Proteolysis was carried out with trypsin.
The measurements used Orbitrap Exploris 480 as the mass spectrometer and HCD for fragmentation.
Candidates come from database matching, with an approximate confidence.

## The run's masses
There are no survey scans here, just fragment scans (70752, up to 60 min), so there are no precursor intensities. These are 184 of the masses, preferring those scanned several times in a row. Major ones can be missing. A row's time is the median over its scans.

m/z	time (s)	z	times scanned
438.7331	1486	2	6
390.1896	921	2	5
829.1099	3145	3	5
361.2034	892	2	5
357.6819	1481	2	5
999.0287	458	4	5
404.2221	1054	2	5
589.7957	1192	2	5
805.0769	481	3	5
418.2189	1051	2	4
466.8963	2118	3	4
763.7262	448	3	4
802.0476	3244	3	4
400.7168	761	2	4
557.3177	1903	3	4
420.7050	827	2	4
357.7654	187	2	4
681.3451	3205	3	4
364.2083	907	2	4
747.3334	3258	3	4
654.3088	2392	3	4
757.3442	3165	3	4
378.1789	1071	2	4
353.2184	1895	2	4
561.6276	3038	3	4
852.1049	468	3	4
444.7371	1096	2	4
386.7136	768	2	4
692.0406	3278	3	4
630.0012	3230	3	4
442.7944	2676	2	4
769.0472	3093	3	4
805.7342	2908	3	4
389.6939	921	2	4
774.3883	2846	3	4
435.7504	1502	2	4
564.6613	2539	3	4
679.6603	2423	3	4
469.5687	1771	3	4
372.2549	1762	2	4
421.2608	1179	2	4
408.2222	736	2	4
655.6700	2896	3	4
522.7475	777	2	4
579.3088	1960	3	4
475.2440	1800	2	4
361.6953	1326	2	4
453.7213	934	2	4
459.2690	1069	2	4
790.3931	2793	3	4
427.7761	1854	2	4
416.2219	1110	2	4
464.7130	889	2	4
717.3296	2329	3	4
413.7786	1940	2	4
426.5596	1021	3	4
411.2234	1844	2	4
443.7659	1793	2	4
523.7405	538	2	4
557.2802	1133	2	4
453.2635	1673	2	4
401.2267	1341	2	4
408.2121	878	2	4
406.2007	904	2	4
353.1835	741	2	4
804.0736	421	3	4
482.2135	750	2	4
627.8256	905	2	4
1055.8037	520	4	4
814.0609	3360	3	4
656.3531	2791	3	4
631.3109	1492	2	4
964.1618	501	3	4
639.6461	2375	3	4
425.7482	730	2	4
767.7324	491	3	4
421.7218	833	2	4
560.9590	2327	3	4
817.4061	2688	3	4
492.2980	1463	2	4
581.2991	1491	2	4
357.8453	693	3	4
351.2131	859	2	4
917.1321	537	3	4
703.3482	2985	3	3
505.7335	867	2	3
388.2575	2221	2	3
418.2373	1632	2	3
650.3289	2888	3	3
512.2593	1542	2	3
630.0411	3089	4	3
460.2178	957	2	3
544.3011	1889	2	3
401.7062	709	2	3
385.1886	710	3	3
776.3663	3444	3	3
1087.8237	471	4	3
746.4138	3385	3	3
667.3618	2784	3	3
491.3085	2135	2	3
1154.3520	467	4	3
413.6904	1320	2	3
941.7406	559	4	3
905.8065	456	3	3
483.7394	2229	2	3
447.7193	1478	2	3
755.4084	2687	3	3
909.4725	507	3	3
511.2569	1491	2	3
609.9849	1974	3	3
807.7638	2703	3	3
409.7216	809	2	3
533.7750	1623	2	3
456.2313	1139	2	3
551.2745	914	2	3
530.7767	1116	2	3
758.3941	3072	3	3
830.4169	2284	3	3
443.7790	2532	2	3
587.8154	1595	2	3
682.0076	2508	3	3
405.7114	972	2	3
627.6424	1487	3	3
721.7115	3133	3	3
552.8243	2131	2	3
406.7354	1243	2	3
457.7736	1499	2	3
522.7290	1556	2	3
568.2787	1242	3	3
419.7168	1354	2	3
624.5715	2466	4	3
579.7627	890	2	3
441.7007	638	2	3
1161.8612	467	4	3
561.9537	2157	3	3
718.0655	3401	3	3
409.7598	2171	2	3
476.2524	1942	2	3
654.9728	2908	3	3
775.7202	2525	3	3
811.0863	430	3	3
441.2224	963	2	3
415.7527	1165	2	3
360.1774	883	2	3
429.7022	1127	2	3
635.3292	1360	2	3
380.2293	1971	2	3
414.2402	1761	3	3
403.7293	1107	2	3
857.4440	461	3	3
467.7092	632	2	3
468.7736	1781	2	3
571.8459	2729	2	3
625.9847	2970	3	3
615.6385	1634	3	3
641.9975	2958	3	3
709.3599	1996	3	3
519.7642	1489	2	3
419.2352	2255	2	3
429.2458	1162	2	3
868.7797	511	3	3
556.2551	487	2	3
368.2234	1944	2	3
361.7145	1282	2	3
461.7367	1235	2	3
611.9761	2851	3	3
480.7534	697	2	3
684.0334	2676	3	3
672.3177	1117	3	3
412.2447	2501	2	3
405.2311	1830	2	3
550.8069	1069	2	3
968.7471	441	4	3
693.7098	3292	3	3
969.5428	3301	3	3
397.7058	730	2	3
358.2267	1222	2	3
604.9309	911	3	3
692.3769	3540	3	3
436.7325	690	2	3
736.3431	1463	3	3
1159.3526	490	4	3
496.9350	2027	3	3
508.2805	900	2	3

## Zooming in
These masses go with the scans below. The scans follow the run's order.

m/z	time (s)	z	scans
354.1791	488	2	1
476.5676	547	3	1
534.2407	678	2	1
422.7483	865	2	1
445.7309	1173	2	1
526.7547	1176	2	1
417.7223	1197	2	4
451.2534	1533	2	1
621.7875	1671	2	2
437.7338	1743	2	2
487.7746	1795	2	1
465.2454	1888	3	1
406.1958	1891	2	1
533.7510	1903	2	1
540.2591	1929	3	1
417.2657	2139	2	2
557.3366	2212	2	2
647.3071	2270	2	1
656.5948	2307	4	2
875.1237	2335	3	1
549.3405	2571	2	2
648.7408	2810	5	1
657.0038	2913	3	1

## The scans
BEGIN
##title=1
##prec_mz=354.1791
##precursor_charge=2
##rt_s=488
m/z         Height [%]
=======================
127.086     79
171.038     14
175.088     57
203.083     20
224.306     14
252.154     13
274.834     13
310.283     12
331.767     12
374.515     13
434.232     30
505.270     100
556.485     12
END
Interpretation: AMAGTTR [0.85] / another sequence or form [0.15]
Assignments: 175.09 -> a2; 203.08 -> b2; 434.23 -> y4; 505.27 -> y5

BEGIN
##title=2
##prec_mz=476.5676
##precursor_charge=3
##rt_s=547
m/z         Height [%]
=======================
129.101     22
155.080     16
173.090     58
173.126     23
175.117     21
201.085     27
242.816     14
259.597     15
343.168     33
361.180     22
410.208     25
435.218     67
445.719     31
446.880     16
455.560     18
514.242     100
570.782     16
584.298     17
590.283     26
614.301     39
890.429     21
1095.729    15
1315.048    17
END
Interpretation: unassigned

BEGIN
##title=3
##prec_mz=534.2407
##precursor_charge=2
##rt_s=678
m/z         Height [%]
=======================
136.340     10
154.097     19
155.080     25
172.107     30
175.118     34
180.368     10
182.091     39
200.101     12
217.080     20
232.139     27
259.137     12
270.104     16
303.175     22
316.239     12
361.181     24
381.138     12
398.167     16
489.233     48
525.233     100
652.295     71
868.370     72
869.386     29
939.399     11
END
Interpretation: QASEYQEGR [0.99]
Assignments: 172.11 -> a2; 175.12 -> y1; 182.09 -> b2-H2O; 200.10 -> b2; 217.08 -> int(SE); 232.14 -> y2; 259.14 -> a3; 270.10 -> b3-NH3; 361.18 -> y3; 398.17 -> b4-H2O; 489.23 -> y4; 525.23 -> prec-H2O²⁺; 652.30 -> y5; 868.37 -> y7; 939.40 -> y8

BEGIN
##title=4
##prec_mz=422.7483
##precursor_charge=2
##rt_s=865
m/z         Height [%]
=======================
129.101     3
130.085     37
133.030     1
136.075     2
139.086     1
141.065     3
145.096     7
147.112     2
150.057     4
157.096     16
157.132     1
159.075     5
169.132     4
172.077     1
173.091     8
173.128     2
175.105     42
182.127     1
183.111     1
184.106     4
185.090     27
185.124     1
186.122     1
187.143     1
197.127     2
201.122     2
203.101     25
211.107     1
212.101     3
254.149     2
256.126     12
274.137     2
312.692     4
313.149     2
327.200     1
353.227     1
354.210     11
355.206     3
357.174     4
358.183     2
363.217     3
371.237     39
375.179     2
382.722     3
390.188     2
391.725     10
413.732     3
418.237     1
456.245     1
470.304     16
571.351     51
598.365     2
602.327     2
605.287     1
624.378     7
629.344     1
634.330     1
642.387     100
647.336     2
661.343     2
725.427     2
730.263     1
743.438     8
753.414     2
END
Interpretation: TTATVPVR [0.99]
Assignments: 145.10 -> int(TA-CO); 169.13 -> int(VP-CO); 173.09 -> int(TA); 173.13 -> int(TV-CO); 175.11 -> a2; 183.11 -> int(TV-H2O); 185.09 -> b2-H2O; 197.13 -> int(VP); 201.12 -> int(TV); 203.10 -> b2; 256.13 -> b3-H2O; 274.14 -> b3; 312.69 -> y6-H2O²⁺; 353.23 -> y3-H2O; 354.21 -> y3-NH3; 357.17 -> b4-H2O; 363.22 -> y7-H2O²⁺; 371.24 -> y3; 456.25 -> b5-H2O; 470.30 -> y4; 571.35 -> y5; 624.38 -> y6-H2O; 642.39 -> y6; 725.43 -> y7-H2O; 743.44 -> y7

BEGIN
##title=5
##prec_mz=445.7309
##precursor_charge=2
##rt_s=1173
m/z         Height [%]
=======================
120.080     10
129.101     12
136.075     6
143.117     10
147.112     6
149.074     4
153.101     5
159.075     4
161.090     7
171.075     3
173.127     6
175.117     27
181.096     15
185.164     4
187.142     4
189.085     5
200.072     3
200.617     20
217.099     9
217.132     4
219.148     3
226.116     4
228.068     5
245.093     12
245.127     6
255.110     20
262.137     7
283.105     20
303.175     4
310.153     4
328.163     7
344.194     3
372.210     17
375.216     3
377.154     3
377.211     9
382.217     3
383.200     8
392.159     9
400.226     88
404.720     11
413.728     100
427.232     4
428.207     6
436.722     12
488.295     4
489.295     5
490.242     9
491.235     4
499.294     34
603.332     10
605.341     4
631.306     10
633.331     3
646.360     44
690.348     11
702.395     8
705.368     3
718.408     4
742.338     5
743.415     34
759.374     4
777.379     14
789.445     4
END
Interpretation: M[Oxidation]PFVPQR [0.99]
Assignments: 120.08 -> imm. F; 175.12 -> y1; 181.10 -> b2-CH4SO; 217.10 -> a2; 217.13 -> int(PF-CO); 226.12 -> int(PQ); 245.09 -> b2; 245.13 -> int(PF); 303.18 -> y2; 328.16 -> b3-CH4SO; 344.19 -> int(PFV); 372.21 -> y6²⁺; 382.22 -> y3-H2O; 383.20 -> y3-NH3; 392.16 -> b3; 400.23 -> y3; 413.73 -> prec-CH4SO²⁺; 427.23 -> b4-CH4SO; 436.72 -> prec-H2O²⁺; 499.29 -> y4; 646.36 -> y5; 743.42 -> y6

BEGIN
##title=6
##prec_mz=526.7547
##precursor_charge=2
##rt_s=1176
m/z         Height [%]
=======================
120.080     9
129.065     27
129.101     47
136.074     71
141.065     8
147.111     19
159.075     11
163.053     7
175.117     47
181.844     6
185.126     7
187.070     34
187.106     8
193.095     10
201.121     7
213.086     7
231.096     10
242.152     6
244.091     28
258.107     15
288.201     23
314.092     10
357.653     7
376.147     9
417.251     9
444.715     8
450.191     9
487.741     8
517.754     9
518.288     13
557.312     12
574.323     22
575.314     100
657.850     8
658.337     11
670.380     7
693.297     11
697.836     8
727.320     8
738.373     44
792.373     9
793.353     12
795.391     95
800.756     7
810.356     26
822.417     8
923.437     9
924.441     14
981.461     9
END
Interpretation: AGEGYGTELR [0.99]
Assignments: 129.07 -> b2; 136.07 -> imm. Y; 141.07 -> int(GT-H2O); 159.08 -> int(GT); 175.12 -> y1; 187.07 -> int(GE); 213.09 -> int(TE-H2O); 231.10 -> int(TE); 244.09 -> int(GEG); 258.11 -> b3; 288.20 -> y2; 417.25 -> y3; 517.75 -> prec-H2O²⁺; 518.29 -> y4; 575.31 -> y5; 738.37 -> y6; 795.39 -> y7; 924.44 -> y8; 981.46 -> y9

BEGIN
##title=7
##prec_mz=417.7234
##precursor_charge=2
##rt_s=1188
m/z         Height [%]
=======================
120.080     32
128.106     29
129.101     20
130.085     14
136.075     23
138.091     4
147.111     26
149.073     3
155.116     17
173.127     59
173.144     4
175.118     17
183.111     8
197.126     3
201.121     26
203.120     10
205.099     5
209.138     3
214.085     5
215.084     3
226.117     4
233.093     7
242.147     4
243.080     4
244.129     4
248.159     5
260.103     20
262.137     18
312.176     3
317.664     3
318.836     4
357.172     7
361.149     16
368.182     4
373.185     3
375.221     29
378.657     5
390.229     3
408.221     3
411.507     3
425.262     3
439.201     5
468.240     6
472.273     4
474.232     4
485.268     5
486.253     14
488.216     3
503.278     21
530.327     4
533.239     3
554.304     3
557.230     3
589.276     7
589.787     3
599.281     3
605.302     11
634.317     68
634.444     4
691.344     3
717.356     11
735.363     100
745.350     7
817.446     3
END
Interpretation: VTMQLDK [0.99]
Assignments: 129.10 -> y1-H2O; 130.09 -> y1-NH3; 147.11 -> y1; 173.13 -> a2; 183.11 -> b2-H2O; 201.12 -> b2; 205.10 -> int(TM-CO); 215.08 -> int(TM-H2O); 233.09 -> int(TM); 242.15 -> int(QL); 244.13 -> y2-H2O; 260.10 -> int(MQ); 262.14 -> y2; 317.66 -> y5²⁺; 357.17 -> int(QLD); 361.15 -> int(TMQ); 368.18 -> y6²⁺; 373.19 -> int(MQL); 375.22 -> y3; 474.23 -> int(TMQL); 485.27 -> y4-H2O; 486.25 -> y4-NH3; 488.22 -> int(MQLD); 503.28 -> y4; 634.32 -> y5; 717.36 -> y6-H2O; 735.36 -> y6

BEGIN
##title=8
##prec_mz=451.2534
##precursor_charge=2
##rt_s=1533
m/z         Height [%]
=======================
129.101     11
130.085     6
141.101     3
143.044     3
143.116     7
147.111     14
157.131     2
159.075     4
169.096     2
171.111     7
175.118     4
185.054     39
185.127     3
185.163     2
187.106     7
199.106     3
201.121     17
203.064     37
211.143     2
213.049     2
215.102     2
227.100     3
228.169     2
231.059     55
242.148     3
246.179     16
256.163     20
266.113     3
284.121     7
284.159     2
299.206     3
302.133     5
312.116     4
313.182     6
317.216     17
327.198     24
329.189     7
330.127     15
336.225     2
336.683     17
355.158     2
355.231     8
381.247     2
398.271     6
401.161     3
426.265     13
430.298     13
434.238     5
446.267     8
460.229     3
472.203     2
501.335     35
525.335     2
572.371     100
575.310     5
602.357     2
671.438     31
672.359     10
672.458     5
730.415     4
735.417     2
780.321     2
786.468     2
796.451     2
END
Interpretation: DDVAALAVK [0.99]
Assignments: 129.10 -> y1-H2O; 130.09 -> y1-NH3; 143.12 -> int(VA-CO); 147.11 -> y1; 157.13 -> int(AL-CO); 171.11 -> int(VA); 185.13 -> int(AL); 187.11 -> int(DV-CO); 203.06 -> a2; 213.05 -> b2-H2O; 215.10 -> int(DV); 228.17 -> y2-H2O; 231.06 -> b2; 242.15 -> int(VAA); 246.18 -> y2; 256.16 -> int(AAL); 299.21 -> y3-H2O; 302.13 -> a3; 312.12 -> b3-H2O; 317.22 -> y3; 327.20 -> int(AALA); 330.13 -> b3; 336.23 -> y7²⁺; 355.23 -> int(VAAL); 401.16 -> b4; 430.30 -> y4; 472.20 -> b5; 501.34 -> y5; 572.37 -> y6; 671.44 -> y7; 786.47 -> y8

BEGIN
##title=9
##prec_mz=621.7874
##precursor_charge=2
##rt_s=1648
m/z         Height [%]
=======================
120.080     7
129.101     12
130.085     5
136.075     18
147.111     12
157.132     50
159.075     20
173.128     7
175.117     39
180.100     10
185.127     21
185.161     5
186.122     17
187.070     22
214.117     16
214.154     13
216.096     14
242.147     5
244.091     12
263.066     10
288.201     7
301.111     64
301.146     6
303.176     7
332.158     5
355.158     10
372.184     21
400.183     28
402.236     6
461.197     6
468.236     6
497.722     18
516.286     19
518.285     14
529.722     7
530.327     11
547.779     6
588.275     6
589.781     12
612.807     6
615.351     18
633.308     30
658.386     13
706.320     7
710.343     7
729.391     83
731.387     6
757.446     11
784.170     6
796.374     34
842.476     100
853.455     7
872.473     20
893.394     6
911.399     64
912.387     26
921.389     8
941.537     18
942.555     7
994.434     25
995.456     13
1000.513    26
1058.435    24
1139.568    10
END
Interpretation: ALM[Oxidation]DYDETLR [0.99]
Assignments: 136.08 -> imm. Y; 157.13 -> a2; 175.12 -> y1; 185.13 -> b2; 288.20 -> y2; 332.16 -> b3; 497.72 -> y8-CH4SO²⁺; 518.29 -> y4; 529.72 -> y8²⁺; 589.78 -> prec-CH4SO²⁺; 633.31 -> y5; 796.37 -> y6; 893.39 -> y7-H2O; 911.40 -> y7; 994.43 -> y8-CH4SO; 1058.44 -> y8
Likely also present: DANVINVNVQR/2 at m/z 621.33, with 187.07 -> b2; 301.11 -> b3; 303.18 -> y2; 516.29 -> y4; 615.35 -> y5; 729.39 -> y6; 842.48 -> y7; 941.54 -> y8

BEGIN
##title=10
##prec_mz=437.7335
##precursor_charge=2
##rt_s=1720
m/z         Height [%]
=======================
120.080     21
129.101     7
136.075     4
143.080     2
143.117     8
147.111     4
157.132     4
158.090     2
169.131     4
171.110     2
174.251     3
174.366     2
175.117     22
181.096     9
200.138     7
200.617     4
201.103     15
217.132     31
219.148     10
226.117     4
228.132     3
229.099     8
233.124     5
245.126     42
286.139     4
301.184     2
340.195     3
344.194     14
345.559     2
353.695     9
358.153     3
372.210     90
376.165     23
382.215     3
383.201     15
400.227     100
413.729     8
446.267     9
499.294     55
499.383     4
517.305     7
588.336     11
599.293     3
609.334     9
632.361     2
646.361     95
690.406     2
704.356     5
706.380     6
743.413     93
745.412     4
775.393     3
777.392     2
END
Against scan 5, this peptide measures about 15.99 Da lighter. Shared peaks include that scan's y1, y3, y4, y5, y6 and y6²⁺. Shifted by that mass: that scan's b2 to 229.10, b3 to 376.17.
Interpretation: MPFVPQR [0.99]
Assignments: 120.08 -> imm. F; 158.09 -> y1-NH3; 175.12 -> y1; 201.10 -> a2; 217.13 -> int(PF-CO); 226.12 -> int(PQ); 229.10 -> b2; 245.13 -> int(PF); 344.19 -> int(PFV); 358.15 -> b3-H2O; 372.21 -> y6²⁺; 376.17 -> b3; 382.22 -> y3-H2O; 383.20 -> y3-NH3; 400.23 -> y3; 499.29 -> y4; 646.36 -> y5; 743.41 -> y6

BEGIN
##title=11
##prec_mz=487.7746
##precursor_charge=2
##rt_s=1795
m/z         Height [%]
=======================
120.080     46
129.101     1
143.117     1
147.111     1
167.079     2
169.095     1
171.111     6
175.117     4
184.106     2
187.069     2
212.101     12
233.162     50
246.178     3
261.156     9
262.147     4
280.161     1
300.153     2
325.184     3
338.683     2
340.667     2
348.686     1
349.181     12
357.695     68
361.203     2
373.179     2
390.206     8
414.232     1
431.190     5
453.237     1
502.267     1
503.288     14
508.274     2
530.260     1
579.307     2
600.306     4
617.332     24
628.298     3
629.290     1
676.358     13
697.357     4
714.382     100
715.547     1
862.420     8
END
Interpretation: FLPNLQSR [0.99]
Assignments: 120.08 -> imm. F; 175.12 -> y1; 184.11 -> int(PN-CO); 212.10 -> int(PN); 233.16 -> a2; 261.16 -> b2; 262.15 -> y2; 325.18 -> int(LPN); 348.69 -> y6-H2O²⁺; 349.18 -> y6-NH3²⁺; 357.70 -> y6²⁺; 373.18 -> y3-NH3; 390.21 -> y3; 414.23 -> y7²⁺; 503.29 -> y4; 600.31 -> y5-NH3; 617.33 -> y5; 697.36 -> y6-NH3; 714.38 -> y6

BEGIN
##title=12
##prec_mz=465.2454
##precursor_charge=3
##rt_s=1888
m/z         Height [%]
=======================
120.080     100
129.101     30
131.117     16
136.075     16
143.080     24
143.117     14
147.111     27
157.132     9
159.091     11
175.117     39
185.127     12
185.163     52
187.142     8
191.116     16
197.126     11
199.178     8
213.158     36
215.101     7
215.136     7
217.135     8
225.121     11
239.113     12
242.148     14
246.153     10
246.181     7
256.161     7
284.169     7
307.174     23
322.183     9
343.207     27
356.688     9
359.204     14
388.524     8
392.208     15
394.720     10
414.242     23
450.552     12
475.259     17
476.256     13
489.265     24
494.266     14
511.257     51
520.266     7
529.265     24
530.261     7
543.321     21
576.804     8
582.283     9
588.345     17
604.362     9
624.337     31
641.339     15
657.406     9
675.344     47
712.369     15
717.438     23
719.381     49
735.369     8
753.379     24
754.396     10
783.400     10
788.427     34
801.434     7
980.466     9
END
Interpretation: ALHTAFELD[Dehydrated]APAR [0.85] / another sequence or form [0.15]
Assignments: 120.08 -> imm. F; 157.13 -> a2; 175.12 -> y1; 185.13 -> b2; 246.15 -> y2; 322.18 -> b3; 343.21 -> y3; 414.24 -> y4; 476.26 -> b5-H2O; 494.27 -> b5; 511.26 -> y5; 624.34 -> y6; 641.34 -> b6; 735.37 -> y7-H2O; 753.38 -> y7; 980.47 -> b9

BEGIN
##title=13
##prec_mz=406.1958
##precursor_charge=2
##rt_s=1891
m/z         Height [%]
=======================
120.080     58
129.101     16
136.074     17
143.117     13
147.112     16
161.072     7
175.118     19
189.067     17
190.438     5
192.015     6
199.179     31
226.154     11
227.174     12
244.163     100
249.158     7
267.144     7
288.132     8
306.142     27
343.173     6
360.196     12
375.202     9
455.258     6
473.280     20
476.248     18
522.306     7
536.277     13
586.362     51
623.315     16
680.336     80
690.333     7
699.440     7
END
Interpretation: MGFTMPK [0.99]
Assignments: 120.08 -> imm. F; 129.10 -> y1-H2O; 147.11 -> y1; 161.07 -> a2; 189.07 -> b2; 226.15 -> y2-H2O; 244.16 -> y2; 288.13 -> int(GFT-H2O); 306.14 -> int(GFT); 375.20 -> y3; 476.25 -> y4; 623.32 -> y5; 680.34 -> y6

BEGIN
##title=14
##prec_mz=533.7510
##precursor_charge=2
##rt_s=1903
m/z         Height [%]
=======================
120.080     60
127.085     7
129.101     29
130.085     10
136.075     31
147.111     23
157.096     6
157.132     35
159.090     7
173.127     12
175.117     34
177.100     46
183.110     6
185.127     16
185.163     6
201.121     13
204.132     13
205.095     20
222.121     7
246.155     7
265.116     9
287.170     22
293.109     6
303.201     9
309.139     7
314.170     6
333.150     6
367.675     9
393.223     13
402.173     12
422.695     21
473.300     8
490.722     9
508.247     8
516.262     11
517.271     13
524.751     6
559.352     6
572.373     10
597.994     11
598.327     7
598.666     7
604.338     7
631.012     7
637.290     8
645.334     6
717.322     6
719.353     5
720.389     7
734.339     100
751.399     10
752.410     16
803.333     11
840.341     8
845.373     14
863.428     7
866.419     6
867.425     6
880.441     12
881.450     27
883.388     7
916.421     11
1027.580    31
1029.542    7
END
Interpretation: no peptide assigned

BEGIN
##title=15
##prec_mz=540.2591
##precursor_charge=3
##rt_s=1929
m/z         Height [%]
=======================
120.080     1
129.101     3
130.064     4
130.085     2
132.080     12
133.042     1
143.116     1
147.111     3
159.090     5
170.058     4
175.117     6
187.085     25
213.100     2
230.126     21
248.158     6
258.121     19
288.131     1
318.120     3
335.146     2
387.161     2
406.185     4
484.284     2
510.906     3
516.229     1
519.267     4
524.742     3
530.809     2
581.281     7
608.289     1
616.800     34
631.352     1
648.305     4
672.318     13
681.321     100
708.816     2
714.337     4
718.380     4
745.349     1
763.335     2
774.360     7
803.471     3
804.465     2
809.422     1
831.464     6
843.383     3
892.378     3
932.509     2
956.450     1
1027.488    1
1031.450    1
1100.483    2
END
Interpretation: AWEALREDEIAC[Carbamidomethyl]R [0.99]
Assignments: 133.04 -> imm. C(cam); 159.09 -> imm. W; 175.12 -> y1; 230.13 -> a2; 258.12 -> b2; 318.12 -> y2-NH3; 335.15 -> y2; 387.16 -> b3; 406.19 -> y3; 516.23 -> y8-NH3²⁺; 519.27 -> y4; 524.74 -> y8²⁺; 581.28 -> y9²⁺; 608.29 -> y10-NH3²⁺; 616.80 -> y10²⁺; 648.31 -> y5; 672.32 -> y11-H2O²⁺; 681.32 -> y11²⁺; 763.34 -> y6; 774.36 -> y12²⁺; 892.38 -> y7; 1031.45 -> y8-NH3; 1100.48 -> b9

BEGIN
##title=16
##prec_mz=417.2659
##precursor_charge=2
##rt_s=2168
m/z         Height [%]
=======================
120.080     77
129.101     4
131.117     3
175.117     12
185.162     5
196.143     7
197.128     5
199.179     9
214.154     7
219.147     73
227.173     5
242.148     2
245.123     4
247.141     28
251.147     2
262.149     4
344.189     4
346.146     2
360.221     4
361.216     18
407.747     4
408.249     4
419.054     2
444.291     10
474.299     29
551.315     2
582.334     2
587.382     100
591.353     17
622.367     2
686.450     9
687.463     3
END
Interpretation: FVLIVSR [0.99]
Assignments: 120.08 -> imm. F; 175.12 -> y1; 199.18 -> int(LI-CO); 219.15 -> a2; 227.17 -> int(LI); 245.12 -> y2-NH3; 247.14 -> b2; 262.15 -> y2; 344.19 -> y3-NH3; 360.22 -> b3; 361.22 -> y3; 474.30 -> y4; 587.38 -> y5; 686.45 -> y6

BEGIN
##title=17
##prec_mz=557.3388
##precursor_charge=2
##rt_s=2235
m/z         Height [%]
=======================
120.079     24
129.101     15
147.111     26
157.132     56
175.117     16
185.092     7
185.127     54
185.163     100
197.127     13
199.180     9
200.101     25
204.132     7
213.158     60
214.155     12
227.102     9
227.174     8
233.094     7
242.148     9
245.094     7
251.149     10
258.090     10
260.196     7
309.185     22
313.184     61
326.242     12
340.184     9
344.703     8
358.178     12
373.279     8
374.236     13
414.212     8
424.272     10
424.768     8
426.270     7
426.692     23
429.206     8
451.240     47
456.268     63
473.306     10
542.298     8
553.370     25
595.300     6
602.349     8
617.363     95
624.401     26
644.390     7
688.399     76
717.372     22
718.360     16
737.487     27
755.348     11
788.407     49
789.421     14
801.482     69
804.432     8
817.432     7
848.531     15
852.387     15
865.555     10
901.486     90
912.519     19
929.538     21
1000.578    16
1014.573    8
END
Interpretation: LAQLAPM[Oxidation]LLK [0.99]
Assignments: 129.10 -> y1-H2O; 147.11 -> y1; 157.13 -> a2; 185.13 -> b2; 260.20 -> y2; 309.19 -> y5²⁺; 313.18 -> b3; 344.70 -> y6²⁺; 358.18 -> int(PM[Oxidation]L); 373.28 -> y3; 426.27 -> b4; 553.37 -> y5-CH4SO; 617.36 -> y5; 624.40 -> y6-CH4SO; 688.40 -> y6; 737.49 -> y7-CH4SO; 801.48 -> y7; 912.52 -> y8-NH3; 929.54 -> y8; 1000.58 -> y9

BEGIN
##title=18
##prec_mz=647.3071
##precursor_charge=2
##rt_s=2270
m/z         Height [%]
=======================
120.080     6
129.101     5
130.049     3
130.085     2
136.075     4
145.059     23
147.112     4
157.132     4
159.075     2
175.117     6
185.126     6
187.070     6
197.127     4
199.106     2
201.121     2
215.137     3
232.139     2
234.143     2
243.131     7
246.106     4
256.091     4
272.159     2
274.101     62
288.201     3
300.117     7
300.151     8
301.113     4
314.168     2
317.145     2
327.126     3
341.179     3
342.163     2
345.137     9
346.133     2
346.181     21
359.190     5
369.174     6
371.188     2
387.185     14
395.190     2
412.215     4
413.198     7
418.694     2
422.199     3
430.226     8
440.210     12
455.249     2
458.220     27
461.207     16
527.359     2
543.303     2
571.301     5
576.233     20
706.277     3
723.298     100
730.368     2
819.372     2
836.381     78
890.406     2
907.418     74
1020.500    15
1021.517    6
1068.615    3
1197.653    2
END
Interpretation: SGELAIFDDNGR [0.99]
Assignments: 120.08 -> imm. F; 145.06 -> b2; 157.13 -> int(LA-CO); 159.08 -> int(GE-CO); 175.12 -> y1; 185.13 -> int(LA); 187.07 -> int(GE); 215.14 -> int(EL-CO); 232.14 -> y2; 243.13 -> int(EL); 246.11 -> a3; 256.09 -> b3-H2O; 274.10 -> b3; 300.15 -> int(GEL); 314.17 -> int(ELA); 346.18 -> y3; 359.19 -> a4; 369.17 -> b4-H2O; 371.19 -> int(GELA); 387.19 -> b4; 418.69 -> y7²⁺; 430.23 -> a5; 440.21 -> b5-H2O; 458.22 -> b5; 461.21 -> y4; 571.30 -> b6; 576.23 -> y5; 706.28 -> y6-NH3; 723.30 -> y6; 836.38 -> y7; 907.42 -> y8; 1020.50 -> y9

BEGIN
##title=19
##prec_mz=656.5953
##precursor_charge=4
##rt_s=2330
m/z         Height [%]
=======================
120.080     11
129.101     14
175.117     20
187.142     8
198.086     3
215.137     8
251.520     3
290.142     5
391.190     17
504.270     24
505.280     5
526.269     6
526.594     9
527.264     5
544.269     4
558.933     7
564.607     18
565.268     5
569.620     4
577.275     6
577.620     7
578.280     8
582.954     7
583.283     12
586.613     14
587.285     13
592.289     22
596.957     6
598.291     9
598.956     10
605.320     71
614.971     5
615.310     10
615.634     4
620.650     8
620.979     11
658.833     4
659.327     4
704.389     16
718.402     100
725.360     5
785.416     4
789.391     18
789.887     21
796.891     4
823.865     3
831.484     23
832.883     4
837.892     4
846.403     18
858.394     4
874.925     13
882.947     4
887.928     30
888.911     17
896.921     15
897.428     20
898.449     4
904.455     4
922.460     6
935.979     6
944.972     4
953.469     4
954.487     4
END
Interpretation: KNVSDGIAHVHASFNNTIITITDR [0.99]
Assignments: 120.08 -> imm. F; 175.12 -> y1; 187.14 -> int(TI-CO); 215.14 -> int(TI); 290.14 -> y2; 391.19 -> y3; 504.27 -> y4; 526.59 -> b15³⁺; 544.27 -> b5; 564.61 -> b16³⁺; 583.28 -> b6-H2O; 598.29 -> b17³⁺; 605.32 -> y5; 615.31 -> b12²⁺; 658.83 -> b13²⁺; 718.40 -> y6; 785.42 -> b8; 789.39 -> b15²⁺; 789.89 -> b15²⁺ isotope; 831.48 -> y7; 837.89 -> b16-NH3²⁺; 846.40 -> b16²⁺; 887.93 -> b17-H2O²⁺; 896.92 -> b17²⁺; 897.43 -> b17²⁺ isotope; 904.46 -> b9-H2O; 922.46 -> b9; 944.97 -> b18-NH3²⁺; 953.47 -> b18²⁺

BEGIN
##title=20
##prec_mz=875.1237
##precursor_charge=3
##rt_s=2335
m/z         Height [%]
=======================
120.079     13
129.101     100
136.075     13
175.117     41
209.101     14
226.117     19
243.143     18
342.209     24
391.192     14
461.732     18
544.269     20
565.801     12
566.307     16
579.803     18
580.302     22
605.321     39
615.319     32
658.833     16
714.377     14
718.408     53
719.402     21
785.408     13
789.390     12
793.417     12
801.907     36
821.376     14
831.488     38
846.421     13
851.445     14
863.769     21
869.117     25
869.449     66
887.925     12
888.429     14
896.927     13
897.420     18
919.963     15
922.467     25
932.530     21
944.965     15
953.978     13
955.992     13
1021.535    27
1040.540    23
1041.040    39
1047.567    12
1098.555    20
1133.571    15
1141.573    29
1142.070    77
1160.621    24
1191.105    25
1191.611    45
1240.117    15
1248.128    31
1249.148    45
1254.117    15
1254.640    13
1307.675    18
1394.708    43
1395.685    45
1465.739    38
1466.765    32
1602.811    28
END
The same neutral mass as scan 19, in a different charge state and at about the same time. Recurring here: that scan's b15²⁺, b16²⁺, b17²⁺, y1, y3, y5, y6 and y7.
Interpretation: KNVSDGIAHVHASFNNTIITITDR [0.99]
Assignments: 120.08 -> imm. F; 175.12 -> y1; 209.10 -> int(AH); 226.12 -> b2-NH3; 243.14 -> b2; 342.21 -> b3; 391.19 -> y3; 461.73 -> b9²⁺; 544.27 -> b5; 579.80 -> b11²⁺; 580.30 -> b11²⁺ isotope; 605.32 -> y5; 615.32 -> b12²⁺; 658.83 -> b13²⁺; 714.38 -> b7; 718.41 -> y6; 785.41 -> b8; 789.39 -> b15²⁺; 801.91 -> y14²⁺; 831.49 -> y7; 846.42 -> b16²⁺; 851.45 -> y15²⁺; 869.12 -> prec-H2O³⁺; 869.45 -> prec-NH3³⁺; 887.93 -> b17-H2O²⁺; 888.43 -> b17-NH3²⁺; 896.93 -> b17²⁺; 919.96 -> y16²⁺; 922.47 -> b9; 932.53 -> y8; 944.97 -> b18-NH3²⁺; 1021.54 -> b10; 1040.54 -> y19²⁺; 1041.04 -> y19²⁺ isotope; 1141.57 -> y21²⁺; 1142.07 -> y21²⁺ isotope; 1160.62 -> y10; 1191.11 -> y22²⁺; 1191.61 -> y22²⁺ isotope; 1248.13 -> y23²⁺; 1307.68 -> y11; 1394.71 -> y12; 1465.74 -> y13; 1602.81 -> y14

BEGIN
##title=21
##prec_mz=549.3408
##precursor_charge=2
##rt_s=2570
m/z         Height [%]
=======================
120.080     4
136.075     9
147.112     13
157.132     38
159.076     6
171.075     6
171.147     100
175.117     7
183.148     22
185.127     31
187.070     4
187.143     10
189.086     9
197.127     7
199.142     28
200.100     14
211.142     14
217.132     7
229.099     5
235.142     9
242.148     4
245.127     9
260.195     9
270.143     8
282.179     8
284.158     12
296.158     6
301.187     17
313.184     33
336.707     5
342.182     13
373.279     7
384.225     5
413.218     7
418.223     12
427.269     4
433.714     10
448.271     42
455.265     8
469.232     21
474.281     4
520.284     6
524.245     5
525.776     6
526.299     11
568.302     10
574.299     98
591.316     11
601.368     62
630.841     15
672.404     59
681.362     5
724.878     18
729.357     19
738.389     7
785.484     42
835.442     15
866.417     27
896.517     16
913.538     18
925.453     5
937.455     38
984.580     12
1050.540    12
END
Relative to scan 17, the neutral mass is about 16.00 Da lighter. The peaks in common include scan 17's b2, b3, y1, y2 and y3. Shifted by that mass, divided by the ion's charge: that scan's y5 to 601.37, y5²⁺ to 301.19, y6 to 672.40, y6²⁺ to 336.71, y7 to 785.48.
Interpretation: LAQLAPMLLK [0.99]
Assignments: 147.11 -> y1; 157.13 -> a2; 185.13 -> b2; 260.20 -> y2; 282.18 -> int(LAP); 296.16 -> b3-NH3; 301.19 -> y5²⁺; 313.18 -> b3; 336.71 -> y6²⁺; 342.18 -> int(PML); 373.28 -> y3; 413.22 -> int(LAPM); 455.27 -> int(PMLL); 601.37 -> y5; 672.40 -> y6; 785.48 -> y7; 896.52 -> y8-NH3; 913.54 -> y8; 984.58 -> y9

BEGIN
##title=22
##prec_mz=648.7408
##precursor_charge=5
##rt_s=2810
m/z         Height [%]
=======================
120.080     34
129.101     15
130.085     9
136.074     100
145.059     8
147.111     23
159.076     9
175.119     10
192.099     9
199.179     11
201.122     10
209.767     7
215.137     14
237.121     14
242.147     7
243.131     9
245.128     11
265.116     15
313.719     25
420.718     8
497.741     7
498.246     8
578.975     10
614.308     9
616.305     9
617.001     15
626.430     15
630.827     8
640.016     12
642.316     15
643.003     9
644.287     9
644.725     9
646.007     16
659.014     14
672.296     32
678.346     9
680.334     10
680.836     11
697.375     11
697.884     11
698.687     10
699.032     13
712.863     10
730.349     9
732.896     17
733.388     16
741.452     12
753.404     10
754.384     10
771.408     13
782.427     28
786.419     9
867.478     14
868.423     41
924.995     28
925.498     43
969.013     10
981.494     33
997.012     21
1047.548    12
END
Interpretation: LEEHYPVLYTGSN[Deamidated]GLVAHEC[Carbamidomethyl]ILDLRPLK isolated at M+2 [0.90]
Assignments: 129.10 -> y1-H2O; 130.09 -> y1-NH3; 136.07 -> imm. Y; 145.06 -> int(GS); 147.11 -> y1; 159.08 -> int(TG); 215.14 -> a2; 237.12 -> int(YT-CO); 243.13 -> b2; 265.12 -> int(YT); 313.72 -> y5²⁺; 614.31 -> b10-H2O²⁺; 617.00 -> y16³⁺; 626.43 -> y5; 644.73 -> prec-H2O⁵⁺; 646.01 -> y17³⁺; 672.30 -> b5; 697.38 -> y11²⁺; 698.69 -> y19³⁺; 732.90 -> y12²⁺; 741.45 -> y6; 782.43 -> y13²⁺; 867.48 -> y15²⁺; 868.42 -> b7; 925.00 -> y16²⁺; 925.50 -> y16²⁺ isotope; 981.49 -> b8; 997.01 -> y18²⁺; 1047.55 -> y19²⁺

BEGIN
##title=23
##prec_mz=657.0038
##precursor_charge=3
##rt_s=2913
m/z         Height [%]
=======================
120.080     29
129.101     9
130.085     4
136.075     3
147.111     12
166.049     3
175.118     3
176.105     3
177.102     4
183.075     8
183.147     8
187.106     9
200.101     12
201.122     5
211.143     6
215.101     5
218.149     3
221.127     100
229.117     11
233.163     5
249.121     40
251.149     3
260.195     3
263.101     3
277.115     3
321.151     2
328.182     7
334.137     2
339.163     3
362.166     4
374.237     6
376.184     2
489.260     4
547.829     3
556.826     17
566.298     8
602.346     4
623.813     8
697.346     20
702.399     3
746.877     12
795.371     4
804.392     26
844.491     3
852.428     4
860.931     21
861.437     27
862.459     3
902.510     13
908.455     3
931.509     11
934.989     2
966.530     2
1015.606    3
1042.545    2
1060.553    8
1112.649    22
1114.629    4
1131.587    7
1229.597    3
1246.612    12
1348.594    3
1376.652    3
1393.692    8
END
Interpretation: TFIDVFDAQ[Deamidated]SNKLDNIK [0.98]
Assignments: 120.08 -> imm. F; 129.10 -> y1-H2O; 130.09 -> y1-NH3; 147.11 -> y1; 187.11 -> int(DV-CO); 201.12 -> int(ID-CO); 215.10 -> int(DV); 221.13 -> a2; 229.12 -> int(ID); 249.12 -> b2; 260.20 -> y2; 263.10 -> int(FD); 328.18 -> int(IDV); 334.14 -> int(FDA); 362.17 -> int(DVF); 374.24 -> y3; 376.18 -> int(FID); 489.26 -> y4; 566.30 -> y10²⁺; 602.35 -> y5; 623.81 -> y11²⁺; 697.35 -> y12²⁺; 746.88 -> y13²⁺; 804.39 -> y14²⁺; 844.49 -> y7; 852.43 -> y15-NH3²⁺; 860.93 -> y15²⁺; 861.44 -> y15²⁺ isotope; 931.51 -> y8; 1042.55 -> y9-H2O; 1060.55 -> y9; 1131.59 -> y10; 1229.60 -> y11-NH3; 1246.61 -> y11; 1376.65 -> y12-NH3; 1393.69 -> y12

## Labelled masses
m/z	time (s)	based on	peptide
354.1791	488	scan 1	AMAGTTR
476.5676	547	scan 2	unknown
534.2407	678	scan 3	QASEYQEGR
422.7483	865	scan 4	TTATVPVR
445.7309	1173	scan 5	M[Oxidation]PFVPQR
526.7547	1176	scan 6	AGEGYGTELR
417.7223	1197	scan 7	VTMQLDK
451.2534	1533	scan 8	DDVAALAVK
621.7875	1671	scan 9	ALM[Oxidation]DYDETLR
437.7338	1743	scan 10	MPFVPQR
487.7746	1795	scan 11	FLPNLQSR
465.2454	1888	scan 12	ALHTAFELD[Dehydrated]APAR
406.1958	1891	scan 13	MGFTMPK
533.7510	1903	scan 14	unknown
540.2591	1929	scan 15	AWEALREDEIAC[Carbamidomethyl]R
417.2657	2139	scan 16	FVLIVSR
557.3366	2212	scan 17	LAQLAPM[Oxidation]LLK
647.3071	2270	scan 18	SGELAIFDDNGR
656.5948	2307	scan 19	KNVSDGIAHVHASFNNTIITITDR
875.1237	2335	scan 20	KNVSDGIAHVHASFNNTIITITDR
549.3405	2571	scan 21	LAQLAPMLLK
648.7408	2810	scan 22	LEEHYPVLYTGSN[Deamidated]GLVAHEC[Carbamidomethyl]ILDLRPLK isolated at M+2
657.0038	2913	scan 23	TFIDVFDAQ[Deamidated]SNKLDNIK